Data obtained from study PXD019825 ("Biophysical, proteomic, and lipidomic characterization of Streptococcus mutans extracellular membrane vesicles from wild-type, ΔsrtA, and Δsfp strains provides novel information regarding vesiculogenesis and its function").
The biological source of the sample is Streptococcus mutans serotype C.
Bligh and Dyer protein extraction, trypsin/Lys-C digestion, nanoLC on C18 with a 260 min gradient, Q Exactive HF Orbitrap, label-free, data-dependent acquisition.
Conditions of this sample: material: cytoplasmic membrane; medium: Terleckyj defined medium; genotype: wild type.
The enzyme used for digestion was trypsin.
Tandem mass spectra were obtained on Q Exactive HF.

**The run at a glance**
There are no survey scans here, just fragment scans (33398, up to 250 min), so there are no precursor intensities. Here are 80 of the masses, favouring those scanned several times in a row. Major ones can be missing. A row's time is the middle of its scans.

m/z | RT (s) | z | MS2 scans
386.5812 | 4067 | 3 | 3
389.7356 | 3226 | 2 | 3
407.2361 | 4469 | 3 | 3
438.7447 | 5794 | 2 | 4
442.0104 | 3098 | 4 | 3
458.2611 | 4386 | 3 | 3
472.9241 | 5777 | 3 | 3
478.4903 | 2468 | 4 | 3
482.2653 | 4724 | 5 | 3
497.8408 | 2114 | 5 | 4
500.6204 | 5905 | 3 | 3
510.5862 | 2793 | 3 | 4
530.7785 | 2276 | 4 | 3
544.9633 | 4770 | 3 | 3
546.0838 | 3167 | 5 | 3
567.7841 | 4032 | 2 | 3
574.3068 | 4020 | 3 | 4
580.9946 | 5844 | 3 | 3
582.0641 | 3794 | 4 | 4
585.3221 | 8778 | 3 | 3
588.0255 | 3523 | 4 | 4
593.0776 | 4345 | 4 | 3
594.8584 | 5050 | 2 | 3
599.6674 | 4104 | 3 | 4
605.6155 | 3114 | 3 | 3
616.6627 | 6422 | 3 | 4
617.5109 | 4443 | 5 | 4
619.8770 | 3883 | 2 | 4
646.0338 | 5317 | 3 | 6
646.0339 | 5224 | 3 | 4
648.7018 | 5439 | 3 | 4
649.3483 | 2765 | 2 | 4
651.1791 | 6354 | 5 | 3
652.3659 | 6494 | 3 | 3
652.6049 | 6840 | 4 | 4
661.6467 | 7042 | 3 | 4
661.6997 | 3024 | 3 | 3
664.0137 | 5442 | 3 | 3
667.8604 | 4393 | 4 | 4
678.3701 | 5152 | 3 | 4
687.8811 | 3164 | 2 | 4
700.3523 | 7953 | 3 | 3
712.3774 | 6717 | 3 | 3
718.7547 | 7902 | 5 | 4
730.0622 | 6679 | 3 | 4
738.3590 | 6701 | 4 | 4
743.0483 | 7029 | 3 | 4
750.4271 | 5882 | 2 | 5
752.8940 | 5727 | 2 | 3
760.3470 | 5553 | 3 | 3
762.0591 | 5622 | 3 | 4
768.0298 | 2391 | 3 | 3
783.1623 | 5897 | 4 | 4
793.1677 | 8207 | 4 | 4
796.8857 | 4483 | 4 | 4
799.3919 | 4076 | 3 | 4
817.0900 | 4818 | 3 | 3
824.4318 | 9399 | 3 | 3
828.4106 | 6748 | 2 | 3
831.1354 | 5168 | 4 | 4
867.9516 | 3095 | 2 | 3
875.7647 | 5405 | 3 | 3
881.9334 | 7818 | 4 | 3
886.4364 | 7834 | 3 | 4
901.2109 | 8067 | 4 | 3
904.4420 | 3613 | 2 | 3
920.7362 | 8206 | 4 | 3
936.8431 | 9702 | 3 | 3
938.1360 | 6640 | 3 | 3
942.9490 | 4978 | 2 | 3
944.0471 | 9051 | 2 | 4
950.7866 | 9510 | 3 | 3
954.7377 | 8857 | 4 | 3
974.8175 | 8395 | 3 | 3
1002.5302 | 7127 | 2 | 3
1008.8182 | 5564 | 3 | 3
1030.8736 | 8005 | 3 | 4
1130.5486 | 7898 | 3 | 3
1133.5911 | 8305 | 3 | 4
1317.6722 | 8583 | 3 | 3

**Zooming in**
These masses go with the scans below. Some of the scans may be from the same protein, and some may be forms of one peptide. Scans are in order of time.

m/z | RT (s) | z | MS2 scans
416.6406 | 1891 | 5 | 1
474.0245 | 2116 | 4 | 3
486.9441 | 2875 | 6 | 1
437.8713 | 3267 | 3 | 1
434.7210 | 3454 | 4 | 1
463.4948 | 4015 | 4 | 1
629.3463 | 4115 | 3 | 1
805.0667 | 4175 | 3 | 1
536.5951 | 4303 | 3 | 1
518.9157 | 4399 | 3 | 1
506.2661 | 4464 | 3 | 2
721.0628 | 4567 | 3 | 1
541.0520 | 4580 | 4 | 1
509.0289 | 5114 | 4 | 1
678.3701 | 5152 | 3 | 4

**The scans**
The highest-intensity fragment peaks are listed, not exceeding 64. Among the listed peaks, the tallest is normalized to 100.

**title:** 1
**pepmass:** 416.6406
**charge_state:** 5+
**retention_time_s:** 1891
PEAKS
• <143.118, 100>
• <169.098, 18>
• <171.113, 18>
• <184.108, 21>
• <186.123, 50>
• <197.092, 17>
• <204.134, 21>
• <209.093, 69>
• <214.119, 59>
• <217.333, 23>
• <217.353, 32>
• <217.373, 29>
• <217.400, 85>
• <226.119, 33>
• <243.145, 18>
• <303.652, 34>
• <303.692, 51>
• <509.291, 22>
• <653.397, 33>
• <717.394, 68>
Best candidate: AVNKVNVSLHTAKPGM(+15.99)VIGK (prob. 0.60)
What each peak is: y2+ 204.13; y7+ 717.39; y10++ 509.29; b2+ 171.11; y2-H2O+ 186.12; y7-CH4SO+ 653.40; a2+ 143.12

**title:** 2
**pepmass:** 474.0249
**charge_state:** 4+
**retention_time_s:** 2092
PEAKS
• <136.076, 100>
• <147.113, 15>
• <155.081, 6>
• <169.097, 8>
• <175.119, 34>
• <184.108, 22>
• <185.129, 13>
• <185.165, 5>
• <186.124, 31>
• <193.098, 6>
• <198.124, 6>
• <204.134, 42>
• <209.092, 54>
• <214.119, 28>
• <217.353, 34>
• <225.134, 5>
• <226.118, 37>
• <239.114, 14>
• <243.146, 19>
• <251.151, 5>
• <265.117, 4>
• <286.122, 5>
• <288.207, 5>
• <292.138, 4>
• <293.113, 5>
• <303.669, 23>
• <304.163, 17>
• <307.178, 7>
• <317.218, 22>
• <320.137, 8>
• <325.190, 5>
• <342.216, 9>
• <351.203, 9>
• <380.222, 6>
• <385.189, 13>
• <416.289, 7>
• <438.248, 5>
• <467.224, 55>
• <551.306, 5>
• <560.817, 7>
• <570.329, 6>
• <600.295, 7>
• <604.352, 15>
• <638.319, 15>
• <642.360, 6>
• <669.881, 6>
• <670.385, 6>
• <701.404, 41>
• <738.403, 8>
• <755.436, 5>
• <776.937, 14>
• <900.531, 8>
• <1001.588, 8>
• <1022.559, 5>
Best candidate: NKVNVSLHTAKPGMVIGK (prob. 0.99)
What each peak is: y1+ 147.11; y2+ 204.13; y3+ 317.22; y4+ 416.29; y6+ 604.35; y7+ 701.40; y7++ 351.20; y9+ 900.53; y10+ 1001.59; y11+++ 380.22; y13++ 669.88; b2+ 243.15; b3+ 342.22; b6+ 642.36; b7+ 755.44; y2-H2O+ 186.12; y11-H2O++ 560.82; b2-H2O+ 225.13; b2-NH3+ 226.12; b3-NH3+ 325.19; b4-H2O+ 438.25; b7-NH3+ 738.40; int(PGM) 286.12; int(PGMV) 385.19; y13++ iso1 670.39

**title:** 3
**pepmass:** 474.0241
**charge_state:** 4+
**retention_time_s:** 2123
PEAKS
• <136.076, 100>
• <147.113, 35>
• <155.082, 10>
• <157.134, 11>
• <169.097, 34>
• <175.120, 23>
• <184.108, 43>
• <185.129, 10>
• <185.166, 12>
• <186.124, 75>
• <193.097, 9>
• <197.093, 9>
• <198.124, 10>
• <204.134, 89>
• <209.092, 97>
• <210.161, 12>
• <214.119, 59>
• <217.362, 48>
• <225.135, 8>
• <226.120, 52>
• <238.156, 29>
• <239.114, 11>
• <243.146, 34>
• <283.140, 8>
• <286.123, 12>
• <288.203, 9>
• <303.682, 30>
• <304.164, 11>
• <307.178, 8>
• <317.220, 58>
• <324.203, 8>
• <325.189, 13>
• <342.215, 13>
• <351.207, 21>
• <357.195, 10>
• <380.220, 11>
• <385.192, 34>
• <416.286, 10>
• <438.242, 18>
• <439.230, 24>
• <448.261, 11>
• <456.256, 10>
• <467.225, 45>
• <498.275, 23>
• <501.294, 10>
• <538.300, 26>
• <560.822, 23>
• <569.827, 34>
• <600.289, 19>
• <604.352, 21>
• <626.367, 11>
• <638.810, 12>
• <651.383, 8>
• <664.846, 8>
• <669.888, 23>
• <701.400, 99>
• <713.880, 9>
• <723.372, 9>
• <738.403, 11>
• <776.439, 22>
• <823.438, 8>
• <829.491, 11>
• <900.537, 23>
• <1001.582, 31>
The same precursor as scan 2. Shared peaks include scan 2's y4+, y6+, y7+, y7++, y9+, y10+, y11+++ and y13++.
Best candidate: NKVNVSLHTAKPGMVIGK (prob. 0.99)
What each peak is: y1+ 147.11; y2+ 204.13; y3+ 317.22; y4+ 416.29; y6+ 604.35; y7+ 701.40; y7++ 351.21; y8+ 829.49; y9+ 900.54; y10+ 1001.58; y10++ 501.29; y11++ 569.83; y11+++ 380.22; y12++ 626.37; y13++ 669.89; y15++ 776.44; b2+ 243.15; b3+ 342.22; b4+ 456.26; y2-H2O+ 186.12; y11-H2O++ 560.82; b2-H2O+ 225.14; b2-NH3+ 226.12; b3-H2O+ 324.20; b3-NH3+ 325.19; b4-H2O+ 438.24; b4-NH3+ 439.23; b5-NH3+ 538.30; int(PG) 155.08; int(VN) 214.12; int(HT) 239.11; int(PGM) 286.12; int(PGMV) 385.19; int(PGMVI) 498.28

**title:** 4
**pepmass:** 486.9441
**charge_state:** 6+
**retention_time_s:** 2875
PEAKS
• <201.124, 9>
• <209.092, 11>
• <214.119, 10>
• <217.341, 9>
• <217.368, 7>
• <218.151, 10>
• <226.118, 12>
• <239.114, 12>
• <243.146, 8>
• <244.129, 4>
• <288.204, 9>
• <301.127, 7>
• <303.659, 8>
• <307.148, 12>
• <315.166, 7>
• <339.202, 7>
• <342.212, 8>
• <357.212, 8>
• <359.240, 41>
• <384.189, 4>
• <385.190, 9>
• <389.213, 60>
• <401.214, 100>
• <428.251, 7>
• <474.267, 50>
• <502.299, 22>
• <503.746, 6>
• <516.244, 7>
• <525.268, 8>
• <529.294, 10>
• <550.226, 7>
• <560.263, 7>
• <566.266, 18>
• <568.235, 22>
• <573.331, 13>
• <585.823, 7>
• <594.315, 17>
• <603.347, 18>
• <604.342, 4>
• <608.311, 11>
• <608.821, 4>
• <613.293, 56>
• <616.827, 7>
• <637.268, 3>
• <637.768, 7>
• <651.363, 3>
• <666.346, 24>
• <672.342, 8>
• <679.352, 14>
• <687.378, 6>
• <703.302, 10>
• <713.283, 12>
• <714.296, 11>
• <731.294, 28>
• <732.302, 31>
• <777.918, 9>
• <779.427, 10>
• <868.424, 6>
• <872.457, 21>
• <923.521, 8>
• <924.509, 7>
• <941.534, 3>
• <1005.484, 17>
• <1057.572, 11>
Best candidate: AVNKVNVSLHTAKPGMVIGKGGANVDALR (prob. 0.90)
What each peak is: y2+ 288.20; y3+ 359.24; y4+ 474.27; y5+ 573.33; y6+ 687.38; y9+ 872.46; y11+ 1057.57; y11++ 529.29; y12++ 585.82; y16++ 777.92; y3-NH3+ 342.21; int(GKG) 243.15; int(PGMV) 385.19

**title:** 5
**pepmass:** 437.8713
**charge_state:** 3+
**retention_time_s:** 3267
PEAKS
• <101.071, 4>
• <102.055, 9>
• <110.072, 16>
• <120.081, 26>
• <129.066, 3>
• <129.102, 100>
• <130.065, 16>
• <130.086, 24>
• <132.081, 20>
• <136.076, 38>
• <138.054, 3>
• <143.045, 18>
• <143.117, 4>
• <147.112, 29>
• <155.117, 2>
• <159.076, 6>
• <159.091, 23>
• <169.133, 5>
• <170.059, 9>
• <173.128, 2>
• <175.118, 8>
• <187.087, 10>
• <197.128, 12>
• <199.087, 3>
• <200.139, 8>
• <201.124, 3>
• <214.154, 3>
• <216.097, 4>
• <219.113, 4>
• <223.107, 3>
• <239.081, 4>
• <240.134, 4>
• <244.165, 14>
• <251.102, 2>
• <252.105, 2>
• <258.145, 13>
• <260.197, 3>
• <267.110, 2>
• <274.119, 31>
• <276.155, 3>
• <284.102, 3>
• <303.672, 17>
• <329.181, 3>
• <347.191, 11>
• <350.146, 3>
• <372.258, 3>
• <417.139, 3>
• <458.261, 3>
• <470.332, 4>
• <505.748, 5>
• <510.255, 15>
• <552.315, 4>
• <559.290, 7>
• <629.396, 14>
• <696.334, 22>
Best candidate: DWDAKWYAEK (prob. 0.99)
What each peak is: y1+ 147.11; y2+ 276.16; y3+ 347.19; y4+ 510.26; y5+ 696.33; y8++ 505.75; b3+ 417.14; y1-H2O+ 129.10; y1-NH3+ 130.09; y2-H2O+ 258.15; y3-H2O+ 329.18; b2-H2O+ 284.10; a2+ 274.12; imm. E 102.06; imm. Y 136.08; imm. W 159.09

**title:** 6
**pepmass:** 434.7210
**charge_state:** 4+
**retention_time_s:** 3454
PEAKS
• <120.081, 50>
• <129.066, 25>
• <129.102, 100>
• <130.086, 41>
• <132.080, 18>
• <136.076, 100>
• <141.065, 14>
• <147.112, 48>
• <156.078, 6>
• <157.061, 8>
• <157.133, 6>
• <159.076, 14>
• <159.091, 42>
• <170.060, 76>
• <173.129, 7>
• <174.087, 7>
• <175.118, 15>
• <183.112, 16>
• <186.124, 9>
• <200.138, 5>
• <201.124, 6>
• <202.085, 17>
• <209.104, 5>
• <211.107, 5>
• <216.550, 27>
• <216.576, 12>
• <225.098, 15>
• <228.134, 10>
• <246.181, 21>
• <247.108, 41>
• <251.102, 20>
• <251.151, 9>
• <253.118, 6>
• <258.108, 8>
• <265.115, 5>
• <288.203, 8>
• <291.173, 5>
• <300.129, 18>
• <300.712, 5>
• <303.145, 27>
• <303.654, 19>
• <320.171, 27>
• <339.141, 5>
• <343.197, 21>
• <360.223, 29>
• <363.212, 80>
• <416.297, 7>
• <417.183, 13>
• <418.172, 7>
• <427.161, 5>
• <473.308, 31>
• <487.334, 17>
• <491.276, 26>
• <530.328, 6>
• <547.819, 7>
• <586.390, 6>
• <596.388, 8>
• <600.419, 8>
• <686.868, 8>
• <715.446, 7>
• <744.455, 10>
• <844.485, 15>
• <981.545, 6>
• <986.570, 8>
Best candidate: EYADYLHEDLAIRK (prob. 0.99)
What each peak is: y1+ 147.11; y3+ 416.30; y4+ 487.33; y5+ 600.42; y5++ 300.71; y6+ 715.45; y7+ 844.49; y8+ 981.55; y8++ 491.28; y9++ 547.82; y11++ 686.87; y1-H2O+ 129.10; y1-NH3+ 130.09; y3-NH3++ 200.14; a2+ 265.12; imm. Y 136.08

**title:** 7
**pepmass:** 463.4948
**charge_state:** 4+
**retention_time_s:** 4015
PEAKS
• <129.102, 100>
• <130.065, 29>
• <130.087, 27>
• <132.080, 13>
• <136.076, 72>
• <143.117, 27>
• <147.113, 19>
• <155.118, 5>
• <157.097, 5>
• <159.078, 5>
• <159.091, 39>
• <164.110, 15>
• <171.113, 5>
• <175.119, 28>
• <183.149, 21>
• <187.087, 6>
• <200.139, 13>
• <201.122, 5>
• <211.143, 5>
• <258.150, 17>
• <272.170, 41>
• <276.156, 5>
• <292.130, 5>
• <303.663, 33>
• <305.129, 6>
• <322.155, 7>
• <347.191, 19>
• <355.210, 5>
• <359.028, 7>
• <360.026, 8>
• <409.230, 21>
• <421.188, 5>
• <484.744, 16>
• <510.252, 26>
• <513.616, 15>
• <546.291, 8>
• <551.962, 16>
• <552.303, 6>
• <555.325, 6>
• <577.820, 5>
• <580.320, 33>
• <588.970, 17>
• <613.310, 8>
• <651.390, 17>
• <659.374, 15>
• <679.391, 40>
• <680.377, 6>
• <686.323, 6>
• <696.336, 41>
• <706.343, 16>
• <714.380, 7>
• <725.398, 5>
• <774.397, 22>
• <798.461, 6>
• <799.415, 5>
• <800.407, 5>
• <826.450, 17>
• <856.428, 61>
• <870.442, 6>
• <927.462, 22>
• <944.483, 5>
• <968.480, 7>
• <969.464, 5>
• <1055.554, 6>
Best candidate: VGIIRDWDAKWYAEK via the M+1 peak (prob. 0.90)
What each peak is: y1+ 147.11; y2+ 276.16; y3+ 347.19; y4+ 510.25; y5+ 696.34; b2+ 157.10; b10++ 577.82; y1-NH3+ 130.09; a2+ 129.10; int(WYA) 421.19; imm. Y 136.08; imm. W 159.09

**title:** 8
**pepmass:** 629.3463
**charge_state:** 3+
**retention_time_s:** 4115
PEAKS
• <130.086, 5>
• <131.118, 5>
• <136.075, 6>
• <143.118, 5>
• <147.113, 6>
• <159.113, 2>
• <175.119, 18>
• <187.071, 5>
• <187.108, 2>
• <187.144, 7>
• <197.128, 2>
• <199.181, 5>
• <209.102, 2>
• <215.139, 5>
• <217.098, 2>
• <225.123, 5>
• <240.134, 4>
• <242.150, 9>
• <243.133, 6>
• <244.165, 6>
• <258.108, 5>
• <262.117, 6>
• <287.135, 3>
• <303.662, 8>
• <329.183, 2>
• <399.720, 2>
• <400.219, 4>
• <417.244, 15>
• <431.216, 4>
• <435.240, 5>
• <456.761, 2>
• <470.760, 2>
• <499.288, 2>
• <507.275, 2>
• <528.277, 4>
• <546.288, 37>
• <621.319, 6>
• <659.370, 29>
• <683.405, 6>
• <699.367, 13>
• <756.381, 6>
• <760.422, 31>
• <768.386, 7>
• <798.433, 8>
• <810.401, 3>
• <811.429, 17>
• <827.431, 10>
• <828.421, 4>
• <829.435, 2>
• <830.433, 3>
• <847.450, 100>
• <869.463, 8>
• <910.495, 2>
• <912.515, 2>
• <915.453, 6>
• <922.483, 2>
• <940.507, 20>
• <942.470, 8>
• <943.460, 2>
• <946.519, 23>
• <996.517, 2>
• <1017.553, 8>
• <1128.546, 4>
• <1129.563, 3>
Best candidate: IQKELADAAVSTIEIER (prob. 0.99)
What each peak is: y1+ 175.12; y3+ 417.24; y4+ 546.29; y5+ 659.37; y6+ 760.42; y7+ 847.45; y8+ 946.52; y9+ 1017.55; b2+ 242.15; b4+ 499.29; b6+ 683.41; b7+ 798.43; b7++ 399.72; b8+ 869.46; b8++ 435.24; b9+ 940.51; b9++ 470.76; y2-NH3+ 287.14; y3-NH3+ 400.22; y4-H2O+ 528.28; y7-H2O+ 829.44; y7-NH3+ 830.43; b2-NH3+ 225.12; a9+ 912.52; int(VS-CO) 159.11; int(AD) 187.07; int(VS) 187.11; int(TI-CO) 187.14; int(TI-H2O) 197.13; int(TI) 215.14; int(EL) 243.13; int(ADA) 258.11; int(AAVS) 329.18; int(STIE) 431.22

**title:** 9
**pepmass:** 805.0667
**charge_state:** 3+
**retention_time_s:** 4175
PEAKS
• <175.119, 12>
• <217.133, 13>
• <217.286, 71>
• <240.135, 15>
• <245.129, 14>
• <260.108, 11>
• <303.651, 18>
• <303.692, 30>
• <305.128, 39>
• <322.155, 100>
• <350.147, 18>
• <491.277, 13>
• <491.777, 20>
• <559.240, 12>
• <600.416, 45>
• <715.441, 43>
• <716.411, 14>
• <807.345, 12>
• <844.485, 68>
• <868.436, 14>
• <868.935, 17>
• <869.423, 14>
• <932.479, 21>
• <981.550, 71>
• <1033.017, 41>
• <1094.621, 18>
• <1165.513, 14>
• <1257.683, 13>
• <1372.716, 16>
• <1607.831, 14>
Relative to scan 6, this peptide measures about 677.32 Da heavier. Shared peaks include that scan's y5+, y6+, y7+, y8+ and y8++.
Best candidate: WYAEKEYADYLHEDLAIRK (prob. 0.99)
What each peak is: y5+ 600.42; y6+ 715.44; y7+ 844.49; y8+ 981.55; y8++ 491.28; y9+ 1094.62; y10+ 1257.68; y11+ 1372.72; y14++ 868.44; y15++ 932.48; b2+ 350.15; a2+ 322.16; y14++ iso1 868.94

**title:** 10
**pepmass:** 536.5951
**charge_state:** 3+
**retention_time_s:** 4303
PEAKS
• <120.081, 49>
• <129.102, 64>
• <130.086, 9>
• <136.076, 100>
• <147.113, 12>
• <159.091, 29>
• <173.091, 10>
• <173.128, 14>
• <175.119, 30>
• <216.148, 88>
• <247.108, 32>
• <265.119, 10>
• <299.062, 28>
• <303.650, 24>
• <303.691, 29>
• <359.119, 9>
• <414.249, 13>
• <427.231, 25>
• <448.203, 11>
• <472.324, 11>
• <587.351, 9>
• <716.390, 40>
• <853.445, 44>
Relative to scan 6, this peptide measures about 128.09 Da lighter. Moved by the same mass, divided by the ion's charge: that scan's y5+ to 472.32 (y4+ here), y6+ to 587.35 (y5+ here), y7+ to 716.39 (y6+ here), y8+ to 853.45 (y7+ here), y8++ to 427.23 (y7++ here).
Best candidate: EYADYLHEDLAIR (prob. 0.90)
What each peak is: y1+ 175.12; y4+ 472.32; y5+ 587.35; y6+ 716.39; y7+ 853.45; y7++ 427.23; a2+ 265.12; imm. Y 136.08

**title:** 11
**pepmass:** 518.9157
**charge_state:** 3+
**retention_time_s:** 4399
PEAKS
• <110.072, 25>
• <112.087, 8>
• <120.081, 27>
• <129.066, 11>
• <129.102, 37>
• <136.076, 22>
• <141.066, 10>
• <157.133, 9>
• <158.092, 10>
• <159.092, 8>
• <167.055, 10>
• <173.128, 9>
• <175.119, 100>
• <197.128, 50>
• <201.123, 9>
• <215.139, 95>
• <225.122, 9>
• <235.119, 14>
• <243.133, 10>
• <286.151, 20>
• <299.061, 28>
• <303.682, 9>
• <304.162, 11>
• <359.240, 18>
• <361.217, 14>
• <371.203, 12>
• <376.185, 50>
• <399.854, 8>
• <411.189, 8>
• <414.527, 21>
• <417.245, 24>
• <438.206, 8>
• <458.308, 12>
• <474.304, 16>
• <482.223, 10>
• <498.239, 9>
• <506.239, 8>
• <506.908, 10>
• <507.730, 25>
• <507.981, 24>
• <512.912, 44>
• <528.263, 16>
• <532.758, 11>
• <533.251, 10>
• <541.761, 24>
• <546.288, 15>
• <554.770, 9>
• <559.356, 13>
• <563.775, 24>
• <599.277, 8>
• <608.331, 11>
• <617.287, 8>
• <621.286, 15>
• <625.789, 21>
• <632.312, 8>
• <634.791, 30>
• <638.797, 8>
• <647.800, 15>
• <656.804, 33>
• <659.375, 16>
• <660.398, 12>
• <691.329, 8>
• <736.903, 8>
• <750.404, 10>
Best candidate: unassigned

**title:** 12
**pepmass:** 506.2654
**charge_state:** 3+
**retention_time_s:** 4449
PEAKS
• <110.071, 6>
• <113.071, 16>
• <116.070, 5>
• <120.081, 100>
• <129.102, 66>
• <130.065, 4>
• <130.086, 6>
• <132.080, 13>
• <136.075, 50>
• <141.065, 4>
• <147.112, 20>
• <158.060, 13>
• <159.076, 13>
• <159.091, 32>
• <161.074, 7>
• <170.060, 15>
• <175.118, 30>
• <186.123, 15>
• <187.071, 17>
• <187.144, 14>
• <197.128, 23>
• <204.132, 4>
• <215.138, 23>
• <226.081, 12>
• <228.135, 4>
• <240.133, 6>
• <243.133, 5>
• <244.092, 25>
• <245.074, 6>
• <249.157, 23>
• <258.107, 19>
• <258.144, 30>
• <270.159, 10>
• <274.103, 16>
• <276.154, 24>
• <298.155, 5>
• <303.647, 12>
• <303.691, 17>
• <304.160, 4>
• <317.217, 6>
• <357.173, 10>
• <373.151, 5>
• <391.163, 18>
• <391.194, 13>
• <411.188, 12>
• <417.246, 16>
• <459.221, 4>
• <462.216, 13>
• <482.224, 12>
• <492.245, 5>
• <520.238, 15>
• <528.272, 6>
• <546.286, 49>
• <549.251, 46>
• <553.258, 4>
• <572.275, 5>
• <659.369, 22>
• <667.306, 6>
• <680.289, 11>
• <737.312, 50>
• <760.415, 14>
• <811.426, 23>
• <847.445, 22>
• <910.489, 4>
Relative to scan 8, this peptide measures about 369.24 Da lighter. Recurring here: scan 8's y1+, y3+, y4+, y5+, y6+ and y7+.
Best candidate: ELADAAVSTIEIER (prob. 0.99)
What each peak is: y1+ 175.12; y2+ 304.16; y3+ 417.25; y4+ 546.29; y5+ 659.37; y6+ 760.42; y7+ 847.45; b2+ 243.13; y4-H2O+ 528.27; b4-H2O+ 411.19; b5-H2O+ 482.22; b6-H2O+ 553.26; a2+ 215.14
Probably co-isolated: YINEFLGMSADEK, charge 3, m/z 506.24; its peaks: y1+ 147.11; y2+ 276.15; b3+ 391.19; y4+ 462.22; b4+ 520.24; y5+ 549.25; b5+ 667.31; y6+ 680.29; y7+ 737.31

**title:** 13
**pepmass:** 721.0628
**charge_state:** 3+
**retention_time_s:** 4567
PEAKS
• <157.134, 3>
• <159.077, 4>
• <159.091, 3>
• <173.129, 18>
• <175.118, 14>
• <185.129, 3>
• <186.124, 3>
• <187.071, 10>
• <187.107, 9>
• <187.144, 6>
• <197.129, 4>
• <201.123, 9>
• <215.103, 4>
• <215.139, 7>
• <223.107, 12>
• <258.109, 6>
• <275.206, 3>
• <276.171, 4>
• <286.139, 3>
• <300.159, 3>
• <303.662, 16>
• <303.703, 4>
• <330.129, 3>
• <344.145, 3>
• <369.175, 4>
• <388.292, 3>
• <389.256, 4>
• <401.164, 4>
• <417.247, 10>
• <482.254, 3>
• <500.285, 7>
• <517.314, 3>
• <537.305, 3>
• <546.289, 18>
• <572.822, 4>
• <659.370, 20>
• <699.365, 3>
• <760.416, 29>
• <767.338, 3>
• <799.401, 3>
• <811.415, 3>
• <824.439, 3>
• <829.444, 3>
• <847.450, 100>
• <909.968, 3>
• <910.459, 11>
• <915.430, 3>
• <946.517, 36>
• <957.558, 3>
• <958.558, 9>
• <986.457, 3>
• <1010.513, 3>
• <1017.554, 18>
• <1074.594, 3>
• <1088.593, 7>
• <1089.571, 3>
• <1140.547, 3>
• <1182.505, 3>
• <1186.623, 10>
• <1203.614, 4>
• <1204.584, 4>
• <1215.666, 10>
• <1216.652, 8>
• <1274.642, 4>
Compared with scan 8, this peptide measures about 275.15 Da heavier. The peaks in common include that scan's y1+, y3+, y4+, y5+, y6+, y7+, y8+ and y9+. Moved by the same mass, divided by the ion's charge: that scan's b6+ to 958.56 (b8+ here), b7++ to 537.31 (b9++ here), b8++ to 572.82 (b10++ here), b9+ to 1215.67 (b11+ here).
Best candidate: KFIQKELADAAVSTIEIER (prob. 0.90)
What each peak is: y1+ 175.12; y3+ 417.25; y4+ 546.29; y5+ 659.37; y6+ 760.42; y7+ 847.45; y8+ 946.52; y9+ 1017.55; y10+ 1088.59; y11+ 1203.61; y12+ 1274.64; b2+ 276.17; b3+ 389.26; b4+ 517.31; b8+ 958.56; b9++ 537.31; b10++ 572.82; b11+ 1215.67; y7-H2O+ 829.44; b3-H2O++ 186.12; b4-NH3+ 500.29; int(LA-CO) 157.13; int(AD-CO) 159.08; int(LA) 185.13; int(AD) 187.07; int(VS) 187.11; int(TI-CO) 187.14; int(TI-H2O) 197.13; int(TI) 215.14; int(ADA) 258.11

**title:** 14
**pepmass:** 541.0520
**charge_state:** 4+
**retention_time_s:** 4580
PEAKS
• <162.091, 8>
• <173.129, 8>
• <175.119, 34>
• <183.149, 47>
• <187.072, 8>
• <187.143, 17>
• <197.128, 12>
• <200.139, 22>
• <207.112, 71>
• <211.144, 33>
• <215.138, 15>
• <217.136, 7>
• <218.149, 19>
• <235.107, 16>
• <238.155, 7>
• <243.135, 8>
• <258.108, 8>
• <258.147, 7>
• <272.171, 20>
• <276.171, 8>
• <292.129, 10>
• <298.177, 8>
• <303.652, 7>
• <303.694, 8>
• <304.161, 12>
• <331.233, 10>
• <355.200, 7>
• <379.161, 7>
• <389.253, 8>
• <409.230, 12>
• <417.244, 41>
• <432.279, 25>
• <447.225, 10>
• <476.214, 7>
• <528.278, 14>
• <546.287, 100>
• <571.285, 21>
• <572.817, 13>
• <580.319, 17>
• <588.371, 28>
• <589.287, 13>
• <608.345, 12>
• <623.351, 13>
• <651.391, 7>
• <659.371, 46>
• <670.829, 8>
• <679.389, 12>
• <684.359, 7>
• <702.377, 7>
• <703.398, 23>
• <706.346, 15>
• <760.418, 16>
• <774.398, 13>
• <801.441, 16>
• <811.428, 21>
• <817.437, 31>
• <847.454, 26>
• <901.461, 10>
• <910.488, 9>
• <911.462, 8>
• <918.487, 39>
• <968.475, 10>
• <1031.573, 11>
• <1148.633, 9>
The same neutral mass as scan 13, in a different charge state and at about the same time. Shared peaks include that scan's b3+, b10++, y1+, y3+, y4+, y5+, y6+ and y7+.
Best candidate: KFIQKELADAAVSTIEIER (prob. 0.99)
What each peak is: y1+ 175.12; y2+ 304.16; y3+ 417.24; y4+ 546.29; y5+ 659.37; y6+ 760.42; y7+ 847.45; b2+ 276.17; b3+ 389.25; b10++ 572.82; b11++ 608.35; y4-H2O+ 528.28; int(ADA) 258.11; int(AVS) 258.15

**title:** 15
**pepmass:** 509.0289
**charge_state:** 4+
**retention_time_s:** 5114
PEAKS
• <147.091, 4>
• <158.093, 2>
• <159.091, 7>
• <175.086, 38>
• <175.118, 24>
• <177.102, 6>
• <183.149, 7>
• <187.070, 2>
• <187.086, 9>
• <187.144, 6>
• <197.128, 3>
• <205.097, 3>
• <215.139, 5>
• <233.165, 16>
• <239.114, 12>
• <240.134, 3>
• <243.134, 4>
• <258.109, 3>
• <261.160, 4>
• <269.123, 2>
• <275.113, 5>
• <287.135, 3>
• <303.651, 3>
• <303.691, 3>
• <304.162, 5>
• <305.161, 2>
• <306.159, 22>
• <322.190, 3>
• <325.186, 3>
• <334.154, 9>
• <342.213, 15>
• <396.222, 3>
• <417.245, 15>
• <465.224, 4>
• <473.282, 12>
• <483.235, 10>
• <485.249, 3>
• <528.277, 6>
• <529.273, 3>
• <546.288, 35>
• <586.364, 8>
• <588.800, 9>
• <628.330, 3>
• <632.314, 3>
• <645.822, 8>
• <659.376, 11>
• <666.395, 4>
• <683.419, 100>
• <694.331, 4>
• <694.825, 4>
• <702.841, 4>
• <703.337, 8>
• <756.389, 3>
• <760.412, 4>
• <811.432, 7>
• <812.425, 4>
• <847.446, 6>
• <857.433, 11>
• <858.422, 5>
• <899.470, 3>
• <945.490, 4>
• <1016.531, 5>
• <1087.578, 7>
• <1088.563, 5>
Against scan 13, this peptide measures about 128.08 Da lighter. Recurring here: that scan's y1+, y3+, y4+, y5+, y6+ and y7+. Moved by the same mass: that scan's b11+ to 1087.58 (b10+ here).
Best candidate: FIQKELADAAVSTIEIER (prob. 0.99)
What each peak is: y1+ 175.12; y2+ 304.16; y3+ 417.25; y4+ 546.29; y5+ 659.38; y6+ 760.41; y7+ 847.45; b2+ 261.16; b9+ 1016.53; b10+ 1087.58; y1-NH3+ 158.09; y2-NH3+ 287.14; y4-H2O+ 528.28; b12-H2O++ 628.33; a2+ 233.17; int(ADA) 258.11

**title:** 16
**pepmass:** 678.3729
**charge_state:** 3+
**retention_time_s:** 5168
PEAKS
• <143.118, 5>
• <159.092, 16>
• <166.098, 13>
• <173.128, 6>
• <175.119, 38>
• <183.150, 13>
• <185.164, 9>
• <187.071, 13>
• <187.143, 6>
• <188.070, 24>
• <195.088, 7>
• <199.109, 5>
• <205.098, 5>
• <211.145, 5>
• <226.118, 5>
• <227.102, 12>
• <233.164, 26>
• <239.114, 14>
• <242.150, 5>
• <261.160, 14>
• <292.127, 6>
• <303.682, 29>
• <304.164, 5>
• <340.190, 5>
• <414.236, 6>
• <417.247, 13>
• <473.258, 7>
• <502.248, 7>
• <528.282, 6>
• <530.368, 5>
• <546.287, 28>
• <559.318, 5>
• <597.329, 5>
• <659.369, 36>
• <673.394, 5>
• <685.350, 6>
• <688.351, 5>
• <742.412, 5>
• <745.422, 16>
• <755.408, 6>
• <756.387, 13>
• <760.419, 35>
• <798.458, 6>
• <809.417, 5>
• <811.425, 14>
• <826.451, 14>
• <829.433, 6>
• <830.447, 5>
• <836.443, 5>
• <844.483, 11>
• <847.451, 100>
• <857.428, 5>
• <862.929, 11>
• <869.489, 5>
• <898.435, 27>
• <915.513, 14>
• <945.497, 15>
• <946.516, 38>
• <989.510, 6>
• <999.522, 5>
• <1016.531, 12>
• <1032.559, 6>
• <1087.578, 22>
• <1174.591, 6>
The same neutral mass as scan 15, in a different charge state. The peaks in common include that scan's b10+, y1+, y2+, y3+, y4+, y5+, y6+ and y7+.
Best candidate: FIQKELADAAVSTIEIER (prob. 0.90)
What each peak is: y1+ 175.12; y2+ 304.16; y3+ 417.25; y4+ 546.29; y5+ 659.37; y6+ 760.42; y7+ 847.45; y8+ 946.52; b2+ 261.16; b8+ 945.50; b8++ 473.26; b9+ 1016.53; b10+ 1087.58; y4-H2O+ 528.28; y7-H2O+ 829.43; b6-NH3+ 742.41; b9-NH3+ 999.52; a2+ 233.16; int(AD) 187.07; int(IQ) 242.15

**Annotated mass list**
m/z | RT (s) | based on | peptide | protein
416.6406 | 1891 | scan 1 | AVNKVNVSLHTAKPGM(+15.99)VIGK (uncertain) | rpsC, if the peptide is right
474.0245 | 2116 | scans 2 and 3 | NKVNVSLHTAKPGMVIGK | rpsC
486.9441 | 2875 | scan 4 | AVNKVNVSLHTAKPGMVIGKGGANVDALR | rpsC
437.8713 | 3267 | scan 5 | DWDAKWYAEK | rpsC
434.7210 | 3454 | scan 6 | EYADYLHEDLAIRK | rpsC
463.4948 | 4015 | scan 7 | VGIIRDWDAKWYAEK via the M+1 peak | rpsC
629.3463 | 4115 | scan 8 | IQKELADAAVSTIEIER | rpsC
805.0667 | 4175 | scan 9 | WYAEKEYADYLHEDLAIRK | rpsC
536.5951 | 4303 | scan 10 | EYADYLHEDLAIR | rpsC
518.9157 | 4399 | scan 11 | not assigned | -
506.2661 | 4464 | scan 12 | ELADAAVSTIEIER | rpsC
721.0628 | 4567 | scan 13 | KFIQKELADAAVSTIEIER | rpsC
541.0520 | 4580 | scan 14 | KFIQKELADAAVSTIEIER | rpsC
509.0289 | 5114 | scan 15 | FIQKELADAAVSTIEIER | rpsC
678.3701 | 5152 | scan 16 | FIQKELADAAVSTIEIER | rpsC

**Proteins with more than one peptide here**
- Scans 2, 3, 4, 5, 6, 7, 8, 9, 10, 12, 13, 14, 15 and 16: 11 peptides of Small ribosomal subunit protein uS3 (rpsC, P59186). These scans cover residues 12-87 of its 217 residues. Scan 1 may belong here too.